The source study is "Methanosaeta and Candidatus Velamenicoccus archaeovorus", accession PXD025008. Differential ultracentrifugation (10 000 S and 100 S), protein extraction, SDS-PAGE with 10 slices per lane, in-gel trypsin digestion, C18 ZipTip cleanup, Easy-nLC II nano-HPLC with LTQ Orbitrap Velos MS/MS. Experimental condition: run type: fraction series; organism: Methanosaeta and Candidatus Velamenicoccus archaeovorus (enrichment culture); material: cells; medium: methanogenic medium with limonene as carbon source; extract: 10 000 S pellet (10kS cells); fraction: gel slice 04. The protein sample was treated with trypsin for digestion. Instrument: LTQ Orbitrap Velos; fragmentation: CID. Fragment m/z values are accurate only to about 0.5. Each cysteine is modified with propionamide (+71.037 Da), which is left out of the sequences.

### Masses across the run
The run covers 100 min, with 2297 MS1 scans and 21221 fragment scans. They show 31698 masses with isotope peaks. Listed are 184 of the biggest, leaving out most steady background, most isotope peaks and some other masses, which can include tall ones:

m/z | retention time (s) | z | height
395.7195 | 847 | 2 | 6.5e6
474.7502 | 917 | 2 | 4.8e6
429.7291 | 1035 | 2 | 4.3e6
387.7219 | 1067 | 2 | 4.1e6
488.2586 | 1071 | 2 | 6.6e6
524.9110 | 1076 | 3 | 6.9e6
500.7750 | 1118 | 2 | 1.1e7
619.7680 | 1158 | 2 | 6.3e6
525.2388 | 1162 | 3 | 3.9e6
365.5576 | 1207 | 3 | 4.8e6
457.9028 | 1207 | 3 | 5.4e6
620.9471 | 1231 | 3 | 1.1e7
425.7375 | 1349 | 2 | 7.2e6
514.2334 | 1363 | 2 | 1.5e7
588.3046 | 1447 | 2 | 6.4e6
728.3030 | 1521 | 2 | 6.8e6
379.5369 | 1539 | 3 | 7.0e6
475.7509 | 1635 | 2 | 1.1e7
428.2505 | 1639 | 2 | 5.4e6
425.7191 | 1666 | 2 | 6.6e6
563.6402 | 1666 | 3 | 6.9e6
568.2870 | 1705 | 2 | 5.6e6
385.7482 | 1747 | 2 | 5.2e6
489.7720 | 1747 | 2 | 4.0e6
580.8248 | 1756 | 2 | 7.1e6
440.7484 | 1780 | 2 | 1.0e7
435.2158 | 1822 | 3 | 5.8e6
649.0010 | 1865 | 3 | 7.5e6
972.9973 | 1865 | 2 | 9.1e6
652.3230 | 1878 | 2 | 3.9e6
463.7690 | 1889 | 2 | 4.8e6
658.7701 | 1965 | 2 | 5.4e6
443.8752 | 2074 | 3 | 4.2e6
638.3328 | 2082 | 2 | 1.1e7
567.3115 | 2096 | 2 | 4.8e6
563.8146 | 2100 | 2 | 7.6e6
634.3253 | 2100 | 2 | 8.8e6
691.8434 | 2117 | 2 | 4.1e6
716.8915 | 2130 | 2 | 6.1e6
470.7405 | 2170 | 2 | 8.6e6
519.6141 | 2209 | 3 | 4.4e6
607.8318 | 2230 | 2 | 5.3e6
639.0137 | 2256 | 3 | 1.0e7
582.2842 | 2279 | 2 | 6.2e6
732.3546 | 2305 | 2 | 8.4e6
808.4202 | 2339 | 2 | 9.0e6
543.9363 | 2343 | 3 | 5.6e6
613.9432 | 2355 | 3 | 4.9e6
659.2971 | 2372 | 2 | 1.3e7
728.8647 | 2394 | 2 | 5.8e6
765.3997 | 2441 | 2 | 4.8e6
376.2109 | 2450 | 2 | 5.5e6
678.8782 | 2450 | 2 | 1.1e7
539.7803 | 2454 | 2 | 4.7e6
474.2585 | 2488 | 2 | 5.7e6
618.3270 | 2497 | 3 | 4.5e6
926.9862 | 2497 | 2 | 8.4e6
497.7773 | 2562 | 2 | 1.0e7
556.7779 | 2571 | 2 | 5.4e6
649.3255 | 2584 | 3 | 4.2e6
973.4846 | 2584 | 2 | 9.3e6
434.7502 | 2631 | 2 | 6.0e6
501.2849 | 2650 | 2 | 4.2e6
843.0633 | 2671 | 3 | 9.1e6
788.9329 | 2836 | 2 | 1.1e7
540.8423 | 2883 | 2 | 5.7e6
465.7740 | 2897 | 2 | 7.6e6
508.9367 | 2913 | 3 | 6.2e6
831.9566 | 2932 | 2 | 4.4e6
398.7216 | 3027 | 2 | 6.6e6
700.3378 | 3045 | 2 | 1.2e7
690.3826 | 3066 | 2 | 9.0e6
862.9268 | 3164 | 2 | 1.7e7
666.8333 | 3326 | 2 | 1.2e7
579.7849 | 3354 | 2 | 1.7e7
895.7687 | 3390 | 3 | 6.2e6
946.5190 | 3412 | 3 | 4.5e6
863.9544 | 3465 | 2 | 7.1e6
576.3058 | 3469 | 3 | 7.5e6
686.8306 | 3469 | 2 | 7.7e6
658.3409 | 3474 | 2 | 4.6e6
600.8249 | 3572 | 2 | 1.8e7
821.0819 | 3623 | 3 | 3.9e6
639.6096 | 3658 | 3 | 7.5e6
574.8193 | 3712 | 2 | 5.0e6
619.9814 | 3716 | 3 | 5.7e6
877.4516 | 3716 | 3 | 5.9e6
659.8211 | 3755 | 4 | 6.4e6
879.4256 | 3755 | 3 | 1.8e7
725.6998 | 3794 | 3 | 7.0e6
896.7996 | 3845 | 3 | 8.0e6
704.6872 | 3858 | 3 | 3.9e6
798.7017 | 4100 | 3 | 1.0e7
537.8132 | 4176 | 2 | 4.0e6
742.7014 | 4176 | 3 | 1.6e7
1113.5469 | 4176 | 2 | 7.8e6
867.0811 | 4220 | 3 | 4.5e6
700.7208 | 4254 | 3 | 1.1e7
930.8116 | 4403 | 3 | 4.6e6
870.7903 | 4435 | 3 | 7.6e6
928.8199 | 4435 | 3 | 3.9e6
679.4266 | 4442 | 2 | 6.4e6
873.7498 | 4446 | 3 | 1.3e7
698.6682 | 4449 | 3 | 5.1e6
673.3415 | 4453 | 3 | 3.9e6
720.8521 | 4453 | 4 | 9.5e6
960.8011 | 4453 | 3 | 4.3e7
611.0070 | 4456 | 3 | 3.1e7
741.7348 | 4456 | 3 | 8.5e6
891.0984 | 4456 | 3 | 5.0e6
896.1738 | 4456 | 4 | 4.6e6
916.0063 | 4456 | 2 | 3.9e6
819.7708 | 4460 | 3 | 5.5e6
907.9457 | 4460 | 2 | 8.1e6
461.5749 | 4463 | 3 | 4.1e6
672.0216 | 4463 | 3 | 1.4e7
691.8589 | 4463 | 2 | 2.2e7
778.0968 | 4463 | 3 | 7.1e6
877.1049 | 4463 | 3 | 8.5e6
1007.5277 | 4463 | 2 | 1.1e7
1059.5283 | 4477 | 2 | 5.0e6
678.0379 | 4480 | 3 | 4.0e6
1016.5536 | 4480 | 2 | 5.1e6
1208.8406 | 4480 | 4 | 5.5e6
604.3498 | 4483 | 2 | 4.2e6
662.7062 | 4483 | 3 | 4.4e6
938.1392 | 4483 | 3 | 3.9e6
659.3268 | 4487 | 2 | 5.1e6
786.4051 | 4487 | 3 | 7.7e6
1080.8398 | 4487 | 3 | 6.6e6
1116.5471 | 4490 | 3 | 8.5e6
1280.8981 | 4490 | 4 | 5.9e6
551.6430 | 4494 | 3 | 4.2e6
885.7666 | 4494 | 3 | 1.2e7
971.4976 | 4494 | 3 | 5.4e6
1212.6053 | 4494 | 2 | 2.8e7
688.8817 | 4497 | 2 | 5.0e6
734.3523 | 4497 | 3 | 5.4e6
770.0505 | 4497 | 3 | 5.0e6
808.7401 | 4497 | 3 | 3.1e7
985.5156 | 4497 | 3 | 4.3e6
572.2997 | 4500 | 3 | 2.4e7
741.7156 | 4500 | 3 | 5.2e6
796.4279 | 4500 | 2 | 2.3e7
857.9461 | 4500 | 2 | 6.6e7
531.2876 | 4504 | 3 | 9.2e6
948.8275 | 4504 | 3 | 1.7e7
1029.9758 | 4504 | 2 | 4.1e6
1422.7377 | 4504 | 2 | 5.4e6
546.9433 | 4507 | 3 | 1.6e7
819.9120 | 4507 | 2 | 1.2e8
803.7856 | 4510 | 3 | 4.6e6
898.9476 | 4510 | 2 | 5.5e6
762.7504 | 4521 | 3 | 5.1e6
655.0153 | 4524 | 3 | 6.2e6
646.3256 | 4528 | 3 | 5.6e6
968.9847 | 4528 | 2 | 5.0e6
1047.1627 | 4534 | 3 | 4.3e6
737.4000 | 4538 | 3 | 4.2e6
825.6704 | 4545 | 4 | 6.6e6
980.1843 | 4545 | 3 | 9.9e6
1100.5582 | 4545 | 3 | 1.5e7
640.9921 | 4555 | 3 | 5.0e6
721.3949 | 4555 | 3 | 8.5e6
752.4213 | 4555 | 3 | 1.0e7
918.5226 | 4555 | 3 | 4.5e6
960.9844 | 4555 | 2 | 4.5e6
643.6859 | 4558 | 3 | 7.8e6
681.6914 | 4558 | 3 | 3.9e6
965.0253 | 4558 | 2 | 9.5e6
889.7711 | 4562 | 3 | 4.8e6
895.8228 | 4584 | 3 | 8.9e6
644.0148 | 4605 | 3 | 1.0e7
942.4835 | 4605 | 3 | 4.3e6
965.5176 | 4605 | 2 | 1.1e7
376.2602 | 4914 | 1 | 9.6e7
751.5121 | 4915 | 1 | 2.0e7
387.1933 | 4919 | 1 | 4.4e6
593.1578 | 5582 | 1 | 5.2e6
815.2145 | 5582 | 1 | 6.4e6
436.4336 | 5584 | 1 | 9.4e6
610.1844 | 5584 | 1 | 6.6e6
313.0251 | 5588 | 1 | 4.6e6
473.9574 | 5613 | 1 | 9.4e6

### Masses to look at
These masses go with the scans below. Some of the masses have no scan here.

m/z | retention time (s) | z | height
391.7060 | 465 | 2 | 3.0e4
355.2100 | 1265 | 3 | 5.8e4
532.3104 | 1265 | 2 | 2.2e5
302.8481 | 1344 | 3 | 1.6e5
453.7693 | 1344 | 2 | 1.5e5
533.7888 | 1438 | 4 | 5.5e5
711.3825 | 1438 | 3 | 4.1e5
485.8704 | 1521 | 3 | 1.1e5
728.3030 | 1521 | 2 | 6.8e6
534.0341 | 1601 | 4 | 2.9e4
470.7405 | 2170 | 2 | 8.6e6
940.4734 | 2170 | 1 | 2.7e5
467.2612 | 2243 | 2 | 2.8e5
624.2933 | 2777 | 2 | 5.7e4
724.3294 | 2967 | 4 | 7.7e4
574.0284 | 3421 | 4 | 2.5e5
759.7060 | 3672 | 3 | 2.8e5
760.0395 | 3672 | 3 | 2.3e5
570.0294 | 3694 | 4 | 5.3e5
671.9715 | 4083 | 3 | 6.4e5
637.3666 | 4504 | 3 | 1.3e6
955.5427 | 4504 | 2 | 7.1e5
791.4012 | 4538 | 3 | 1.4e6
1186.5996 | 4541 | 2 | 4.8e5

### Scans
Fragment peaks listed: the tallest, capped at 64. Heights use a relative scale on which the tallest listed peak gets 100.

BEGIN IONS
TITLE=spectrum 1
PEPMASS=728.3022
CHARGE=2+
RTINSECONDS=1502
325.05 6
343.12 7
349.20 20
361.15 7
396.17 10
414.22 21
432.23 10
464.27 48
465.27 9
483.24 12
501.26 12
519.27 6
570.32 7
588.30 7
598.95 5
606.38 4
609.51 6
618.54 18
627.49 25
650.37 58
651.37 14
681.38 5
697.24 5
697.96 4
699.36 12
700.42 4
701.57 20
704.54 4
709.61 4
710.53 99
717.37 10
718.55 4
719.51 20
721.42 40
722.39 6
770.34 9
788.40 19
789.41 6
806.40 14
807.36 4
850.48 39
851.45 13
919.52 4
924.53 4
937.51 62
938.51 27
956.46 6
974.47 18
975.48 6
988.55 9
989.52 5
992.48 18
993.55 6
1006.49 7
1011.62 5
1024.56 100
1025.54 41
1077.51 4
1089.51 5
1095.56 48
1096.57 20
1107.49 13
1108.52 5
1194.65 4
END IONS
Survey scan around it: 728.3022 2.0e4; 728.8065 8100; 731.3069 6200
Best match: SDGTASSEAWDSSR
Certainty: 99%
Peak identities:
  349.20 y3
  464.27 y4
  650.37 y5
  721.42 y6
  850.48 y7
  937.51 y8
  1024.56 y9
  1095.56 y10
  598.95 y11++
  627.49 y12++
  361.15 b4
  432.23 b5
  519.27 b6
  606.38 b7
  806.40 b9
  992.48 b10
  1107.49 b11
  1194.65 b12
  919.52 y8-H2O
  1006.49 y9-H2O
  1077.51 y10-H2O
  618.54 y12-H2O++
  343.12 b4-H2O
  414.22 b5-H2O
  501.26 b6-H2O
  588.30 b7-H2O
  717.37 b8-H2O
  788.40 b9-H2O
  974.47 b10-H2O
  1089.51 b11-H2O
  719.51 prec-H2O++
  465.27 y4 iso1
  651.37 y5 iso1
  718.55 b8-H2O iso1
  722.39 y6 iso1
  807.36 b9 iso1
  851.45 y7 iso1
  938.51 y8 iso1
  993.55 b10 iso1
  1025.54 y9 iso1
  1096.57 y10 iso1
  1108.52 b11 iso1

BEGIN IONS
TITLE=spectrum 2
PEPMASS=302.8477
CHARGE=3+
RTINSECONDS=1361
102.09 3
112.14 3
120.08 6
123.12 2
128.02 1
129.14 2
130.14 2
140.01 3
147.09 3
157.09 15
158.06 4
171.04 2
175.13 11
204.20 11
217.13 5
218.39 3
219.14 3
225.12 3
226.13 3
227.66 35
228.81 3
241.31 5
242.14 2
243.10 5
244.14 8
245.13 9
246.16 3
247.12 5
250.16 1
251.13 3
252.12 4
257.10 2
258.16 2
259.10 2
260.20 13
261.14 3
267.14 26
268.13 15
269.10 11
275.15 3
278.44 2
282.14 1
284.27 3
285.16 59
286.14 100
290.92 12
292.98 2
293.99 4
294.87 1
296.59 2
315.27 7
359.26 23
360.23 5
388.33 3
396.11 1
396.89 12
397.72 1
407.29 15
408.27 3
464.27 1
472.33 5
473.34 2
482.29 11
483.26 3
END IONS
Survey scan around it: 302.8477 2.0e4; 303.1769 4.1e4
Best match: EKEIFIK
Certainty: 85%
Peak identities:
  147.09 y1
  260.20 y2
  407.29 y3
  204.20 y3++
  482.29 b4-H2O
  102.09 a1
  359.26 a3
  120.08 imm F
  408.27 y3 iso1
  483.26 b4-H2O iso1

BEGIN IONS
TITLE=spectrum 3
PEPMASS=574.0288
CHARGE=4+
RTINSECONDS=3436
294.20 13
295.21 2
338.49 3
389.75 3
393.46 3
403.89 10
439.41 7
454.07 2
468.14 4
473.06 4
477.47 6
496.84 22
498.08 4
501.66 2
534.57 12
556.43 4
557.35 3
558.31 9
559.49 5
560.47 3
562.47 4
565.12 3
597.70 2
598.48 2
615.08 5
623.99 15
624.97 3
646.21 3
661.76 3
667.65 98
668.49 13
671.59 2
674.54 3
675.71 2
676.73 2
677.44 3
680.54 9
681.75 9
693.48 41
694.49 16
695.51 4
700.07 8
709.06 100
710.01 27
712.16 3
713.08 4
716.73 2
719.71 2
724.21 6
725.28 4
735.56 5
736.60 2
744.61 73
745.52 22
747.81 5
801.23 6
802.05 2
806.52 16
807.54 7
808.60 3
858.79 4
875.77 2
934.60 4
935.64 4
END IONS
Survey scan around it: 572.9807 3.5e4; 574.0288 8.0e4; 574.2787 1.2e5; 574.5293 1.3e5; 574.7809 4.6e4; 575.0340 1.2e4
Best match: HLLLTDIAGLEDHHGDM[Oxidation]DFK
Certainty: 99%
Peak identities:
  294.20 y2
  556.43 y4
  623.99 y10++
  680.54 y11++
  709.06 y12++
  744.61 y13++
  496.84 y13+++
  534.57 y14+++
  477.47 b4
  693.48 b6
  806.52 b7
  403.89 b7++
  934.60 b9
  667.65 b18+++
  694.49 b6 iso1
  807.54 b7 iso1

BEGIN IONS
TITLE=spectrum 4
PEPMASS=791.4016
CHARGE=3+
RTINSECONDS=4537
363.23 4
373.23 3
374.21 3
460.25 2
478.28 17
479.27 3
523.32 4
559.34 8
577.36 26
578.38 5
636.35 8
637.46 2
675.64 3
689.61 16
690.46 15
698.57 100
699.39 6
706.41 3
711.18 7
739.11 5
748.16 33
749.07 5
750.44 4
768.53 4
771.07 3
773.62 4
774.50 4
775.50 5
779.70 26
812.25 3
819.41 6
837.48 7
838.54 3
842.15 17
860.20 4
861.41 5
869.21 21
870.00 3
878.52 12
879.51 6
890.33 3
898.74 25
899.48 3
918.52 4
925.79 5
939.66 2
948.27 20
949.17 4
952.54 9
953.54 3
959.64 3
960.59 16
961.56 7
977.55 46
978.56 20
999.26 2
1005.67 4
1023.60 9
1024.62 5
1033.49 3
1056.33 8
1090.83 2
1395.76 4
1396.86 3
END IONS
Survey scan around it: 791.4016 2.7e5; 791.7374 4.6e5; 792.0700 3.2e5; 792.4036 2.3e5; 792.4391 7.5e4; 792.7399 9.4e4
Best match: IDFFLNQVPFQADFLVDTSR
Certainty: 99%
Peak identities:
  363.23 y3
  478.28 y4
  577.36 y5
  690.46 y6
  837.48 y7
  952.54 y8
  1023.60 y9
  1395.76 y12
  698.57 y12++
  748.16 y13++
  869.21 y15++
  999.26 y17++
  523.32 b4
  636.35 b5
  750.44 b6
  878.52 b7
  977.55 b8
  768.53 b13++
  842.15 b14++
  898.74 b15++
  948.27 b16++
  1056.33 b18++
  460.25 y4-H2O
  559.34 y5-H2O
  819.41 y7-H2O
  689.61 y12-H2O++
  959.64 b8-H2O
  960.59 b8-NH3
  479.27 y4 iso1
  578.38 y5 iso1
  637.46 b5 iso1
  838.54 y7 iso1
  879.51 b7 iso1
  953.54 y8 iso1
  961.56 b8-NH3 iso1
  978.56 b8 iso1
  1024.62 y9 iso1
  1396.86 y12 iso1

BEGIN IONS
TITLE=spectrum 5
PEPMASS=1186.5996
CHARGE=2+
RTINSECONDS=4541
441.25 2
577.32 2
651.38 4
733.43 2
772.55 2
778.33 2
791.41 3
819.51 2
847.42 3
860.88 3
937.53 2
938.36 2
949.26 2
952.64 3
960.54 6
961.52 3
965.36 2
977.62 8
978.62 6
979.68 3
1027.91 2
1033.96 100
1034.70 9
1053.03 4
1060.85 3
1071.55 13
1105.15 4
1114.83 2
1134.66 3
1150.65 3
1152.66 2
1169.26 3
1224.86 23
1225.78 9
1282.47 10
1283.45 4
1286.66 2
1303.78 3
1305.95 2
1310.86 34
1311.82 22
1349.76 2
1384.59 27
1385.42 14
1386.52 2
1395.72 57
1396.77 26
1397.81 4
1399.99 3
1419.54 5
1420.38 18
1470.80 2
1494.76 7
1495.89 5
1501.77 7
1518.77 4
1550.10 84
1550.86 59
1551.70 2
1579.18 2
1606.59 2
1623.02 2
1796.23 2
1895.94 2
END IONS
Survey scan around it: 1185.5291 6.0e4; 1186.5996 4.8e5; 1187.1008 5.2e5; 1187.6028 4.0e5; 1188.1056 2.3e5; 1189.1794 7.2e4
The same neutral mass as scan 4, at another charge and at about the same time. Recurring here: scan 4's b8, y5, y8 and y12.
Best match: IDFFLNQVPFQADFLVDTSR
Certainty: 90%
Peak identities:
  577.32 y5
  952.64 y8
  1395.72 y12
  1494.76 y13
  1623.02 y14
  977.62 b8
  1349.76 b11
  819.51 y7-H2O
  1134.66 y10-NH3
  733.43 b6-NH3
  960.54 b8-NH3
  1518.77 b13-NH3
  961.52 b8-NH3 iso1
  978.62 b8 iso1
  1396.77 y12 iso1
  1495.89 y13 iso1

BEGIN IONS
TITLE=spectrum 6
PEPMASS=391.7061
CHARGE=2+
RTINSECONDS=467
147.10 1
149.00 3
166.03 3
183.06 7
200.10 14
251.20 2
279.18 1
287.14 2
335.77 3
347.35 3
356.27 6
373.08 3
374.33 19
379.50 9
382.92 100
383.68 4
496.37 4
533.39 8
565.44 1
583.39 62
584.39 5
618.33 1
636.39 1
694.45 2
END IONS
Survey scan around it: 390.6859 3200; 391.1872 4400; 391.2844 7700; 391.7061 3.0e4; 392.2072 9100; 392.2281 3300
Best match: AQSSYVK
Certainty: 99%
Peak identities:
  147.10 y1
  496.37 y4
  583.39 y5
  200.10 b2
  374.33 b4
  636.39 b6
  347.35 y6-H2O++
  183.06 b2-NH3
  618.33 b6-H2O
  382.92 prec-H2O++
  584.39 y5 iso1

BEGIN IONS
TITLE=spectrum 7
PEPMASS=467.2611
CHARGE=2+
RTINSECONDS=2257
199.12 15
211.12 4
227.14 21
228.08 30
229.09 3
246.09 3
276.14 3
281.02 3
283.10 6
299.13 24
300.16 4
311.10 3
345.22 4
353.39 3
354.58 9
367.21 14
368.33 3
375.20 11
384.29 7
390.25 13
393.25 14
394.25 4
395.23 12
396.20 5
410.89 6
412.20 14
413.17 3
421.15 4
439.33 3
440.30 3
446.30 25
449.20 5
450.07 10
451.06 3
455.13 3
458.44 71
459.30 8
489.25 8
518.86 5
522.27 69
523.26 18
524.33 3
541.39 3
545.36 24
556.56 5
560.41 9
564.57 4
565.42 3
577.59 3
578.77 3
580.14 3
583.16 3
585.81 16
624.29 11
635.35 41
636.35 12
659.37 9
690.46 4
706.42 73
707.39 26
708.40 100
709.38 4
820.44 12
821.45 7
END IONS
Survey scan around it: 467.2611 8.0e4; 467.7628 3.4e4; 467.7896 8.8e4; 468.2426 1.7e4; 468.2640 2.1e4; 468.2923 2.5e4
Best match: INAIEFAR
Certainty: 99%
Peak identities:
  246.09 y2
  393.25 y3
  522.27 y4
  635.35 y5
  706.42 y6
  820.44 y7
  228.08 b2
  299.13 b3
  412.20 b4
  541.39 b5
  375.20 y3-H2O
  211.12 b2-NH3
  395.23 b4-NH3
  384.29 a4
  458.44 prec-H2O++
  396.20 b4-NH3 iso1
  413.17 b4 iso1
  636.35 y5 iso1
  707.39 y6 iso1
  821.45 y7 iso1

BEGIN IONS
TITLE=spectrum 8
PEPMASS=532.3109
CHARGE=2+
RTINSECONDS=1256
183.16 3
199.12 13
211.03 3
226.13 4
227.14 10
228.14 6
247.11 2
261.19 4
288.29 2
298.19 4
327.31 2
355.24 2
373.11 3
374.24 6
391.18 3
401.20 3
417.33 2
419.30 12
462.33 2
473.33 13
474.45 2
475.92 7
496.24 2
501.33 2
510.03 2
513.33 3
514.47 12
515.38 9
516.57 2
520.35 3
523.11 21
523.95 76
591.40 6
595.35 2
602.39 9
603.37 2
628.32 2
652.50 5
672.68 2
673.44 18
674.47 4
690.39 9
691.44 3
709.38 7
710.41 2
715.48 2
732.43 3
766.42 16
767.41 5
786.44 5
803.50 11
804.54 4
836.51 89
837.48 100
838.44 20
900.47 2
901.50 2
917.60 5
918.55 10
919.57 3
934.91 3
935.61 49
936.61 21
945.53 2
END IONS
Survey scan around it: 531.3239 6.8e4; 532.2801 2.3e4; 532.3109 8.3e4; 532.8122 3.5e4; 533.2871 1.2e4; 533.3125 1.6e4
Best match: KVYAEVLNK
Certainty: 99%
Peak identities:
  261.19 y2
  473.33 y4
  602.39 y5
  673.44 y6
  836.51 y7
  935.61 y8
  391.18 b3
  462.33 b4
  591.40 b5
  690.39 b6
  803.50 b7
  918.55 y8-NH3
  786.44 b7-NH3
  900.47 b8-NH3
  523.11 prec-H2O++
  474.45 y4 iso1
  603.37 y5 iso1
  674.47 y6 iso1
  691.44 b6 iso1
  804.54 b7 iso1
  919.57 y8-NH3 iso1
  936.61 y8 iso1

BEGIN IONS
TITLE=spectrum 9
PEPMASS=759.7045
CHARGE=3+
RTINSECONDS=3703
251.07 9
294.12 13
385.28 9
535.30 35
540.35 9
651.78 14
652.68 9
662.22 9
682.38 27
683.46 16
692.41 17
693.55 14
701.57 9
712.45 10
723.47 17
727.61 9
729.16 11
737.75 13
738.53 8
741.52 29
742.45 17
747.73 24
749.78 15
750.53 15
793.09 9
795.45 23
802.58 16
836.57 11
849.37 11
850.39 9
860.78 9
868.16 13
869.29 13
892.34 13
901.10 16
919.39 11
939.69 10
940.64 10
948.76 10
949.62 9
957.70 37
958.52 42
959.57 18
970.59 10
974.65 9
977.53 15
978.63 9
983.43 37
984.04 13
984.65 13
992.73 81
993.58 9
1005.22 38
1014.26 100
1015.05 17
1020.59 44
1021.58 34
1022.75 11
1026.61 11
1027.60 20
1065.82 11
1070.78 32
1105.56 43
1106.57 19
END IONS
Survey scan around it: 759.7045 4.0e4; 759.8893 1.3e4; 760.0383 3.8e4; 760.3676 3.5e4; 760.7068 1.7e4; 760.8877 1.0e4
Best match: HLLLTDIAGLEDHHGDMDFK
Certainty: 99%
Peak identities:
  294.12 y2
  540.35 y4
  712.45 y6
  849.37 y7
  793.09 y14++
  901.10 y16++
  957.70 y17++
  1014.26 y18++
  1070.78 y19++
  251.07 b2
  992.73 b18++
  983.43 b18-H2O++

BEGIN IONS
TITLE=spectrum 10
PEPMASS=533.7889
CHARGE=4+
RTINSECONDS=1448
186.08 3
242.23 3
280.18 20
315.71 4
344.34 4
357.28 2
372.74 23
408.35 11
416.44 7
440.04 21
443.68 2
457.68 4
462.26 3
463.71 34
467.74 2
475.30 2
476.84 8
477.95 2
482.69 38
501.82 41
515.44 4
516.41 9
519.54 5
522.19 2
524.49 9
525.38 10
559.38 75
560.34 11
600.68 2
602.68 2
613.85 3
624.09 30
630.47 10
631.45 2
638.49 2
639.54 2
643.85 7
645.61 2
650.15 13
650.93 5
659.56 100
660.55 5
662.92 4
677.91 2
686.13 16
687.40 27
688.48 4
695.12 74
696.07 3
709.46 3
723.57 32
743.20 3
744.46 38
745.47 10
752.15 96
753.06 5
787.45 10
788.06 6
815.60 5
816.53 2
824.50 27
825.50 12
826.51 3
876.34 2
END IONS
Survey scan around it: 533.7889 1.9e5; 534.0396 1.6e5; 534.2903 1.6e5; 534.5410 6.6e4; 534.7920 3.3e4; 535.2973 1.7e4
Best match: GKPVPLKPNADEAAGGAPSVEK
Certainty: 99%
Peak identities:
  559.38 y5
  280.18 y5++
  630.47 y6
  687.40 y7
  344.34 y7++
  744.46 y8
  372.74 y8++
  815.60 y9
  408.35 y9++
  186.08 b2
  624.09 b12++
  659.56 b13++
  440.04 b13+++
  695.12 b14++
  463.71 b14+++
  723.57 b15++
  482.69 b15+++
  752.15 b16++
  787.45 b17++
  525.38 b17+++
  686.13 b14-H2O++
  501.82 b16+++ or b10++
  560.34 y5 iso1
  631.45 y6 iso1
  688.48 y7 iso1
  745.47 y8 iso1
  816.53 y9 iso1

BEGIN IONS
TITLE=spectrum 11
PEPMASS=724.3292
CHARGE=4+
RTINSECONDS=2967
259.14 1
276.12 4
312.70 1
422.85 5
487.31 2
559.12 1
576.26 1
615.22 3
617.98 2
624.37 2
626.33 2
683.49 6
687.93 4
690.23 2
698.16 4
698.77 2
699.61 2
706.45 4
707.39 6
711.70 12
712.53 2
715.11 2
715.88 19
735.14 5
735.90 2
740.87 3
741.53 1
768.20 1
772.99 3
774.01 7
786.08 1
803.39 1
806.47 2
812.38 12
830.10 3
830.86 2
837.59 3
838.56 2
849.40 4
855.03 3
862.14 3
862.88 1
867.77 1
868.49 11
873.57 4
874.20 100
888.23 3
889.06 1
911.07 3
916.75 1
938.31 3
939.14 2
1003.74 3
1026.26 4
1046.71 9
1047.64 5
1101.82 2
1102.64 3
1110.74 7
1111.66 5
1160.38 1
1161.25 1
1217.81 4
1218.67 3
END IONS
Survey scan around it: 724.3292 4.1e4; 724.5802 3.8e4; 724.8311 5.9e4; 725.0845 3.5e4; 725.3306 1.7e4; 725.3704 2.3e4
Best match: FQGQDVESETTEFYKFNGYHQSPR
Certainty: 90%
Peak identities:
  422.85 y7++
  1110.74 y18++
  1217.81 y20++
  812.38 y20+++
  874.20 y22+++
  276.12 b2

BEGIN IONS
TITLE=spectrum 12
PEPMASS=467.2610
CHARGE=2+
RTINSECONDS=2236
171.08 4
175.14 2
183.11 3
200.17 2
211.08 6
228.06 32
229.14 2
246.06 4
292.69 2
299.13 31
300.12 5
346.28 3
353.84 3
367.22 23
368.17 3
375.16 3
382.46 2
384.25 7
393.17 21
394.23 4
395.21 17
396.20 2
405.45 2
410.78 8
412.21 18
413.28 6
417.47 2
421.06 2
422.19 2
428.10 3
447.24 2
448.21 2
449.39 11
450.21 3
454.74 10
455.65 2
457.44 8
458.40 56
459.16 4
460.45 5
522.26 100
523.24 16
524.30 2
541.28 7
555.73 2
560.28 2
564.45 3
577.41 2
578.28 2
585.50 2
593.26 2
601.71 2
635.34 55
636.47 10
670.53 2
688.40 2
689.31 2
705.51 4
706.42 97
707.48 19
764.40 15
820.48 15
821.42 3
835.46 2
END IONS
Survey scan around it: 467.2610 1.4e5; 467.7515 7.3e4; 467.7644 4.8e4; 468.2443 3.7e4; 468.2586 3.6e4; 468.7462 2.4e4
The same precursor as scan 7 and at about the same time. Shared peaks include scan 7's b4, b5, y2, y3, y4, y5, y6 and y7.
Best match: INAIEFAR
Certainty: 99%
Peak identities:
  175.14 y1
  246.06 y2
  393.17 y3
  522.26 y4
  635.34 y5
  706.42 y6
  820.48 y7
  410.78 y7++
  228.06 b2
  299.13 b3
  412.21 b4
  541.28 b5
  375.16 y3-H2O
  689.31 y6-NH3
  211.08 b2-NH3
  395.21 b4-NH3
  200.17 a2
  384.25 a4
  458.40 prec-H2O++
  396.20 b4-NH3 iso1
  413.28 b4 iso1
  636.47 y5 iso1
  707.48 y6 iso1
  821.42 y7 iso1

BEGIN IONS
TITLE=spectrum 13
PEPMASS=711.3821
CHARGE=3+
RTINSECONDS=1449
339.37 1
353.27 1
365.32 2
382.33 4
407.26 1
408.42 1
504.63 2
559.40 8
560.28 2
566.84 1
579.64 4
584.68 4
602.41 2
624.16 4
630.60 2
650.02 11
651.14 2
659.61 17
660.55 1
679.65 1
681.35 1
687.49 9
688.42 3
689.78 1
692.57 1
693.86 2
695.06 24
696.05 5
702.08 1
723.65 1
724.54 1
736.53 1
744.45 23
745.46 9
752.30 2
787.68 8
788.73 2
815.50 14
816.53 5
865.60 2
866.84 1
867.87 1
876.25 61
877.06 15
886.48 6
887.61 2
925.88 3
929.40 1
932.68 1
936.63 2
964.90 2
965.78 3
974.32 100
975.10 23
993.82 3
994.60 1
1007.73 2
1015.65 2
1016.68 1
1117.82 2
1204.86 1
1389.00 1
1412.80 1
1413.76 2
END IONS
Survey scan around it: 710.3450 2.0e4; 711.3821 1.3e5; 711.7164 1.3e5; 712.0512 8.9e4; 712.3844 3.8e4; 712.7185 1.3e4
The same neutral mass as scan 10, in a different charge state and at about the same time. The peaks in common include that scan's b13++, b14++, b16++, b17++, y6, y7, y8 and y9.
Best match: GKPVPLKPNADEAAGGAPSVEK
Certainty: 99%
Peak identities:
  630.60 y6
  687.49 y7
  744.45 y8
  815.50 y9
  886.48 y10
  876.25 y18++
  584.68 y18+++
  925.88 y19++
  974.32 y20++
  382.33 b4
  624.16 b12++
  659.61 b13++
  695.06 b14++
  752.30 b16++
  787.68 b17++
  993.82 b21++
  365.32 b4-NH3
  650.02 y20+++ or y14-NH3++
  688.42 y7 iso1
  745.46 y8 iso1
  816.53 y9 iso1
  887.61 y10 iso1

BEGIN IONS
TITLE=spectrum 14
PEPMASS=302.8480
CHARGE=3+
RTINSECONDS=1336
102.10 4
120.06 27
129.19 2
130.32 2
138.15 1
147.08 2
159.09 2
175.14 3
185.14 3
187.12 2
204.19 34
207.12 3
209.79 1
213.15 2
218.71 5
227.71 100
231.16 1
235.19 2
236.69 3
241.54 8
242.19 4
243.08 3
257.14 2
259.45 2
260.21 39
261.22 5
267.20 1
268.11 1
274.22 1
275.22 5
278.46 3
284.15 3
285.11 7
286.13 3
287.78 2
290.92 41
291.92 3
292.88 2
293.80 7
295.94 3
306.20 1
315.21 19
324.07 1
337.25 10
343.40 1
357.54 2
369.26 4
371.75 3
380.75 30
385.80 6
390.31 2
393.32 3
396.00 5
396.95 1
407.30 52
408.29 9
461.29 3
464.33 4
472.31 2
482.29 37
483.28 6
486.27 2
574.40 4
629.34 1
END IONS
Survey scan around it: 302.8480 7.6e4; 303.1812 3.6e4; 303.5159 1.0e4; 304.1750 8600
Same precursor as scan 2 and at about the same time. The peaks in common include scan 2's y1, y2, y3 and y3++.
Best match: EKEIFIK
Certainty: 90%
Peak identities:
  147.08 y1
  260.21 y2
  407.30 y3
  204.19 y3++
  380.75 b6++
  241.54 b4-H2O++
  315.21 b5-H2O++
  102.10 a1
  120.06 imm F
  408.29 y3 iso1

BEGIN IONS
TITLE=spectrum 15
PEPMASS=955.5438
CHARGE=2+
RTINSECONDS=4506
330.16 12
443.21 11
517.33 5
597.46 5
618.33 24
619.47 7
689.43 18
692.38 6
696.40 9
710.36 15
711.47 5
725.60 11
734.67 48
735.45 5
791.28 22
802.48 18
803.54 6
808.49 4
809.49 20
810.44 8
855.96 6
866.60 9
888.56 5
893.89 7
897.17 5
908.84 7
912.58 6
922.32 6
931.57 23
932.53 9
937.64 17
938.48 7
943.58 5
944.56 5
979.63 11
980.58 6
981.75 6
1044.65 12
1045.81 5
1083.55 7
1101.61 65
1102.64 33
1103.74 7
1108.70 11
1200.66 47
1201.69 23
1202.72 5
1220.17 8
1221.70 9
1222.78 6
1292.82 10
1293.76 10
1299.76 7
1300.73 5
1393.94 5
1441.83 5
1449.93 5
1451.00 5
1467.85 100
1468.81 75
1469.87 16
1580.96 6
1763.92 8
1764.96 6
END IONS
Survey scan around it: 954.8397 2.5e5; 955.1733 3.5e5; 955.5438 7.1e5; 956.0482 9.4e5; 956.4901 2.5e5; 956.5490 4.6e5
Best match: SLEIPAVVGLEIATEQIK
Certainty: 99%
Peak identities:
  517.33 y4
  618.33 y5
  689.43 y6
  802.48 y7
  931.57 y8
  1044.65 y9
  1101.61 y10
  1200.66 y11
  1299.76 y12
  1467.85 y14
  734.67 y14++
  1580.96 y15
  791.28 y15++
  330.16 b3
  443.21 b4
  710.36 b7
  809.49 b8
  866.60 b9
  979.63 b10
  1108.70 b11
  1221.70 b12
  1292.82 b13
  1393.94 b14
  1763.92 b17
  1083.55 y10-H2O
  1449.93 y14-H2O
  725.60 y14-H2O++
  692.38 b7-H2O
  619.47 y5 iso1
  711.47 b7 iso1
  803.54 y7 iso1
  810.44 b8 iso1
  932.53 y8 iso1
  980.58 b10 iso1
  1045.81 y9 iso1
  1102.64 y10 iso1
  1201.69 y11 iso1
  1222.78 b12 iso1
  1293.76 b13 iso1
  1300.73 y12 iso1
  1468.81 y14 iso1
  1764.96 b17 iso1

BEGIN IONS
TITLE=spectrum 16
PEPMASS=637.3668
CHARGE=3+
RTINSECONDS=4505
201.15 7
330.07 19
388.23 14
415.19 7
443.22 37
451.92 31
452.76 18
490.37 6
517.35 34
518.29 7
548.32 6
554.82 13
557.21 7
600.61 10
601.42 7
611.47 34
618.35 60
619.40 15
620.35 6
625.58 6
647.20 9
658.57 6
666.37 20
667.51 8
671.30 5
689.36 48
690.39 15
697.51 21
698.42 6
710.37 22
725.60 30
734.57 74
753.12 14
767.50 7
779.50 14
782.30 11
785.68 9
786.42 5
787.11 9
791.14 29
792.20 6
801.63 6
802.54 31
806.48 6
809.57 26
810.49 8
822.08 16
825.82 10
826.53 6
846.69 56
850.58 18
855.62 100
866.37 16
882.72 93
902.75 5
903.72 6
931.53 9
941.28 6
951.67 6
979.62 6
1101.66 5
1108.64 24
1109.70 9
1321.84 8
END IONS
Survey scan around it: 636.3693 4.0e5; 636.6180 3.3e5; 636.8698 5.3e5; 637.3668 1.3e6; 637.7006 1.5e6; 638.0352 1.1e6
The same neutral mass as scan 15, in a different charge state and at about the same time. Recurring here: that scan's y4, y5, y6, y7, y8, y10, y14++ and y15++.
Best match: SLEIPAVVGLEIATEQIK
Certainty: 99%
Peak identities:
  388.23 y3
  517.35 y4
  618.35 y5
  689.36 y6
  802.54 y7
  931.53 y8
  1101.66 y10
  734.57 y14++
  791.14 y15++
  855.62 y16++
  201.15 b2
  330.07 b3
  443.22 b4
  710.37 b7
  809.57 b8
  866.37 b9
  979.62 b10
  490.37 b10++
  1108.64 b11
  554.82 b11++
  647.20 b13++
  697.51 b14++
  825.82 b16++
  882.72 b17++
  671.30 y6-H2O
  725.60 y14-H2O++
  846.69 y16-H2O++
  753.12 b15-H2O++
  415.19 a4
  611.47 b12++ or b6
  518.29 y4 iso1
  619.40 y5 iso1
  690.39 y6 iso1
  810.49 b8 iso1
  1109.70 b11 iso1

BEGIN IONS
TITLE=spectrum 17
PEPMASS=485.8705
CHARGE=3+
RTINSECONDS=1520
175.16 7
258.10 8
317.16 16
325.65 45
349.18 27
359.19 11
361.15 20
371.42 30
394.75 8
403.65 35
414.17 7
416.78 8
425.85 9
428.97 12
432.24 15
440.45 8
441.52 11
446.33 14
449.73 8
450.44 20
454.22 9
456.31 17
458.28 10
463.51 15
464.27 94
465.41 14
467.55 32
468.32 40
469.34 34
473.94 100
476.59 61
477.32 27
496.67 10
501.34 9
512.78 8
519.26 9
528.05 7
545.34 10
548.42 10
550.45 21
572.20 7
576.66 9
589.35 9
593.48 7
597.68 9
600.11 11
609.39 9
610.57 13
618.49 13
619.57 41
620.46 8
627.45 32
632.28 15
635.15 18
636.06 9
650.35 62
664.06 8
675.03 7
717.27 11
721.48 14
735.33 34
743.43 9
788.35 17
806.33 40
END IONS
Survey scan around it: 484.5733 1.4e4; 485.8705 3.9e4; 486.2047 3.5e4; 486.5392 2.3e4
Same neutral mass as scan 1, at another charge and at about the same time. Recurring here: that scan's b5, b6, b9, y3, y4, y5, y6 and y12++.
Best match: SDGTASSEAWDSSR
Certainty: 99%
Peak identities:
  349.18 y3
  464.27 y4
  650.35 y5
  325.65 y5++
  721.48 y6
  425.85 y7++
  512.78 y9++
  548.42 y10++
  627.45 y12++
  361.15 b4
  432.24 b5
  519.26 b6
  735.33 b8
  806.33 b9
  403.65 b9++
  496.67 b10++
  416.78 y7-H2O++
  414.17 b5-H2O
  717.27 b8-H2O
  359.19 b8-H2O++
  788.35 b9-H2O
  394.75 b9-H2O++
  545.34 b11-H2O++
  632.28 y5-H2O or b13-H2O++
  465.41 y4 iso1

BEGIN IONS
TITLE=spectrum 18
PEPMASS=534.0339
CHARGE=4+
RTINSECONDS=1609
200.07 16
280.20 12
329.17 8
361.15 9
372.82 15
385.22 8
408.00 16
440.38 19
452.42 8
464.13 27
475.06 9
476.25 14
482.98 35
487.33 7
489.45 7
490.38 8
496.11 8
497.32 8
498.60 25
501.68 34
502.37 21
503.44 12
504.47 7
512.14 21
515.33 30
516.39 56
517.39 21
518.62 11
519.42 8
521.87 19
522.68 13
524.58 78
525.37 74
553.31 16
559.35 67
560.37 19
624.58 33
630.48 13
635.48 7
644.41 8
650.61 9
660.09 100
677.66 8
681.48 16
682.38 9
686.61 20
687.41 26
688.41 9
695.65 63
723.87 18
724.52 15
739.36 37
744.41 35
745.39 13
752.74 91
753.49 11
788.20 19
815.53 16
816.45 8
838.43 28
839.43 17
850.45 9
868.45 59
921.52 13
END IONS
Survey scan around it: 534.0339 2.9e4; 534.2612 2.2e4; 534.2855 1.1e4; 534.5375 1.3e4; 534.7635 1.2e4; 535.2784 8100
Relative to scan 10, this peptide measures about 0.98 Da heavier. Shared peaks include scan 10's b15+++, y5, y5++, y6, y7, y8, y8++ and y9.
Best match: GKPVPLKPN[Deamidated]ADEAAGGAPSVEK
Certainty: 65%
Peak identities:
  559.35 y5
  280.20 y5++
  630.48 y6
  687.41 y7
  744.41 y8
  372.82 y8++
  815.53 y9
  624.58 b12++
  660.09 b13++
  695.65 b14++
  723.87 b15++
  482.98 b15+++
  752.74 b16++
  788.20 b17++
  502.37 b10++ or b16+++
  560.37 y5 iso1
  688.41 y7 iso1
  745.39 y8 iso1
  816.45 y9 iso1

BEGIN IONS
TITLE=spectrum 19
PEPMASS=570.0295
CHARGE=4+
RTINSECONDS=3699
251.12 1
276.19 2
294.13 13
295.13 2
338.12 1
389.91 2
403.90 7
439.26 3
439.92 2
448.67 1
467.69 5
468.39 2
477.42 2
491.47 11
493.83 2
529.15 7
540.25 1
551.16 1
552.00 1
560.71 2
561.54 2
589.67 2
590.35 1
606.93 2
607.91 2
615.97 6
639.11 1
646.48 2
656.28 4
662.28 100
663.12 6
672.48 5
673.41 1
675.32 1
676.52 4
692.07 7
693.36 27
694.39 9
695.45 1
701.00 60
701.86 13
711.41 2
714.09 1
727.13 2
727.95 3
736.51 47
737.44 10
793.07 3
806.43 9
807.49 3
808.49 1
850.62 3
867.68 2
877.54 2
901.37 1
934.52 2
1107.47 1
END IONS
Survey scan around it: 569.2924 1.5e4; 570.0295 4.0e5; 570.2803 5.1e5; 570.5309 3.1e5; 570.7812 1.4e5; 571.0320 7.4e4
Compared with scan 3, the neutral mass is about 16.00 Da lighter. Shared peaks include scan 3's b4, b6, b7, b7++ and y2. Moved by the same mass, divided by the ion's charge: scan 3's b18+++ to 662.28, y10++ to 615.97, y11++ to 672.48, y12++ to 701.00, y13++ to 736.51.
Best match: HLLLTDIAGLEDHHGDMDFK
Certainty: 99%
Peak identities:
  294.13 y2
  615.97 y10++
  672.48 y11++
  701.00 y12++
  736.51 y13++
  491.47 y13+++
  793.07 y14++
  529.15 y14+++
  850.62 y15++
  477.42 b4
  693.36 b6
  806.43 b7
  403.90 b7++
  877.54 b8
  439.26 b8++
  662.28 b18+++
  694.39 b6 iso1
  807.49 b7 iso1

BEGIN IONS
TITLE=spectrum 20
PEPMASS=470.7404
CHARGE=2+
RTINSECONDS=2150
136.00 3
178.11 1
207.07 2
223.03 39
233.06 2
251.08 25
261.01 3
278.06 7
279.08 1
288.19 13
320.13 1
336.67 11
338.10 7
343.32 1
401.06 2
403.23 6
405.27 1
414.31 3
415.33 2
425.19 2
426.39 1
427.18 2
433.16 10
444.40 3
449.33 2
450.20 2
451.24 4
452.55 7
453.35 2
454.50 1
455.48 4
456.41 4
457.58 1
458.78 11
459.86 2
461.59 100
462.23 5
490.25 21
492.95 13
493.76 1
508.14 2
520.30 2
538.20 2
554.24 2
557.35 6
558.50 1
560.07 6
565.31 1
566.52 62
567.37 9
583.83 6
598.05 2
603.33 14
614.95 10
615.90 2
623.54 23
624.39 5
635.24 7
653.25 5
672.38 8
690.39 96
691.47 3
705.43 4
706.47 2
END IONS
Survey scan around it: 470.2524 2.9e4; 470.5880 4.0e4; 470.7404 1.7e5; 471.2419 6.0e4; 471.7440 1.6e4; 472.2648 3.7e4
Best match: SYSLSDIR
Certainty: 99%
Peak identities:
  288.19 y2
  403.23 y3
  490.25 y4
  603.33 y5
  690.39 y6
  251.08 b2
  338.10 b3
  451.24 b4
  538.20 b5
  653.25 b6
  672.38 y6-H2O
  336.67 y6-H2O++
  233.06 b2-H2O
  433.16 b4-H2O
  635.24 b6-H2O
  223.03 a2
  461.59 prec-H2O++
  136.00 imm Y
  691.47 y6 iso1

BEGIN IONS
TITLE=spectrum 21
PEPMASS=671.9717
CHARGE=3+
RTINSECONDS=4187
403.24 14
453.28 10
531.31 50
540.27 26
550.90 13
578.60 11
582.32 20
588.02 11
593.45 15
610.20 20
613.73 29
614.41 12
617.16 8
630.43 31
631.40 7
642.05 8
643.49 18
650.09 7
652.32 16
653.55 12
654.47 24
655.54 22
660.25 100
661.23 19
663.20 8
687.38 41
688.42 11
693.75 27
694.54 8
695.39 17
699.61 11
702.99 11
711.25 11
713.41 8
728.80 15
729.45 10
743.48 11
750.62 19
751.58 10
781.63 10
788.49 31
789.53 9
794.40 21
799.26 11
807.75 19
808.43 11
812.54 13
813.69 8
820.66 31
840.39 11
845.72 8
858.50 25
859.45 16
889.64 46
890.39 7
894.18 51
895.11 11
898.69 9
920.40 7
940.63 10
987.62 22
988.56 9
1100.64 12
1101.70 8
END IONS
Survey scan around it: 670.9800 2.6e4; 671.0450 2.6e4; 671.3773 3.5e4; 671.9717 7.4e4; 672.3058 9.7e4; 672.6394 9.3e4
Best match: unknown

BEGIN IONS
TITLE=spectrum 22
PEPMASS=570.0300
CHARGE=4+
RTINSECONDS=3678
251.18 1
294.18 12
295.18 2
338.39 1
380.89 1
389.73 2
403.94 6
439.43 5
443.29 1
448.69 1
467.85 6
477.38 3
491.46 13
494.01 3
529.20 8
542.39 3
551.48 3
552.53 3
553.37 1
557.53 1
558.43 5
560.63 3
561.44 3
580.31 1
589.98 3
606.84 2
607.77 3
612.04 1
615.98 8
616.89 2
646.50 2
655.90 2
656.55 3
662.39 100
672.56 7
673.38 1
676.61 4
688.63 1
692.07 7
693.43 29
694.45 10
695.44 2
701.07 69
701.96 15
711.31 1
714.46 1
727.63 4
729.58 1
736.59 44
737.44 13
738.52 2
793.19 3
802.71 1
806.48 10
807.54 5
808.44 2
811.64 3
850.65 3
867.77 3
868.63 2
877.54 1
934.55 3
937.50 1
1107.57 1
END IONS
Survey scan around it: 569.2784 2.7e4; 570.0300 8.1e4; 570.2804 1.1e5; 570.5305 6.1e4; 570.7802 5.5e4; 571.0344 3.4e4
Same precursor as scan 19 and at about the same time. The peaks in common include that scan's y2, y10++, y11++, y12++, y13++, y13+++, y14++ and y15++.
Best match: HLLLTDIAGLEDHHGDMDFK
Certainty: 99%
Peak identities:
  294.18 y2
  615.98 y10++
  672.56 y11++
  701.07 y12++
  736.59 y13++
  491.46 y13+++
  793.19 y14++
  850.65 y15++
  477.38 b4
  693.43 b6
  806.48 b7
  403.94 b7++
  439.43 b8++
  934.55 b9
  646.50 b12++
  662.39 b18+++
  694.45 b6 iso1
  807.54 b7 iso1

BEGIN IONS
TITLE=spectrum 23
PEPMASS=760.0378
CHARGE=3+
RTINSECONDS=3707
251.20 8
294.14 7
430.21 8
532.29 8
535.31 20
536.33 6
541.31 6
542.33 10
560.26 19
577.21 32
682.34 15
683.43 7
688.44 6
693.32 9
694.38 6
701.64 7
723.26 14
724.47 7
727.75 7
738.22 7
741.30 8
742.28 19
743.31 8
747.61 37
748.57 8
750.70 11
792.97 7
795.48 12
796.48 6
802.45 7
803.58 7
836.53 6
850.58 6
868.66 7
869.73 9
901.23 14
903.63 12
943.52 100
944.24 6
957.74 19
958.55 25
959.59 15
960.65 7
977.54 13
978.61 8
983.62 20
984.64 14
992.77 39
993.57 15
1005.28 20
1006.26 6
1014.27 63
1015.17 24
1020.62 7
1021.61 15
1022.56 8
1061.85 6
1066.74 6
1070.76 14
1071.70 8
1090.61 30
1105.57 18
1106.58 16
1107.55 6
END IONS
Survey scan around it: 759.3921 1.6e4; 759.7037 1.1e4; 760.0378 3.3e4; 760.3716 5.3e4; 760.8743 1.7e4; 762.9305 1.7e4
Best match: HLLLTDIAGLEDHHGDMDFK isolated at M+1
Certainty: 75%
Peak identities:
  294.14 y2
  792.97 y14++
  850.58 y15++
  901.23 y16++
  957.74 y17++
  1014.27 y18++
  1070.76 y19++
  251.20 b2
  693.32 b6
  869.73 b16++
  992.77 b18++
  560.26 b5-H2O
  983.62 b18-H2O++

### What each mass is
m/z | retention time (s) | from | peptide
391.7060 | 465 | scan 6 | AQSSYVK
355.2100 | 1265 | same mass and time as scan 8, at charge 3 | KVYAEVLNK
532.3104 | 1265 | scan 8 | KVYAEVLNK
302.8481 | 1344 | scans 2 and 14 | EKEIFIK
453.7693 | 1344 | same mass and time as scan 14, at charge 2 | EKEIFIK
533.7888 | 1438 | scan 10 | GKPVPLKPNADEAAGGAPSVEK
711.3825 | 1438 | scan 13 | GKPVPLKPNADEAAGGAPSVEK
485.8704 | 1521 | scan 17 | SDGTASSEAWDSSR
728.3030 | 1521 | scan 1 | SDGTASSEAWDSSR
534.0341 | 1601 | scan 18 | GKPVPLKPN[Deamidated]ADEAAGGAPSVEK (uncertain)
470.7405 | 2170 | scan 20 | SYSLSDIR
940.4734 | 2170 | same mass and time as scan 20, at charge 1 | SYSLSDIR
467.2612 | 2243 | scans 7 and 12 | INAIEFAR
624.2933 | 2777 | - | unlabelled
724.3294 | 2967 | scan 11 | FQGQDVESETTEFYKFNGYHQSPR
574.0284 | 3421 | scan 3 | HLLLTDIAGLEDHHGDM[Oxidation]DFK
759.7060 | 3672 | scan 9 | HLLLTDIAGLEDHHGDMDFK
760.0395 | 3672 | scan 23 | HLLLTDIAGLEDHHGDMDFK isolated at M+1 (uncertain)
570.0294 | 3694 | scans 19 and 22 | HLLLTDIAGLEDHHGDMDFK
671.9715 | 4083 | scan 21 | unlabelled
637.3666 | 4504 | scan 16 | SLEIPAVVGLEIATEQIK
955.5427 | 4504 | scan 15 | SLEIPAVVGLEIATEQIK
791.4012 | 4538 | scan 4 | IDFFLNQVPFQADFLVDTSR
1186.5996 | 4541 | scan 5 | IDFFLNQVPFQADFLVDTSR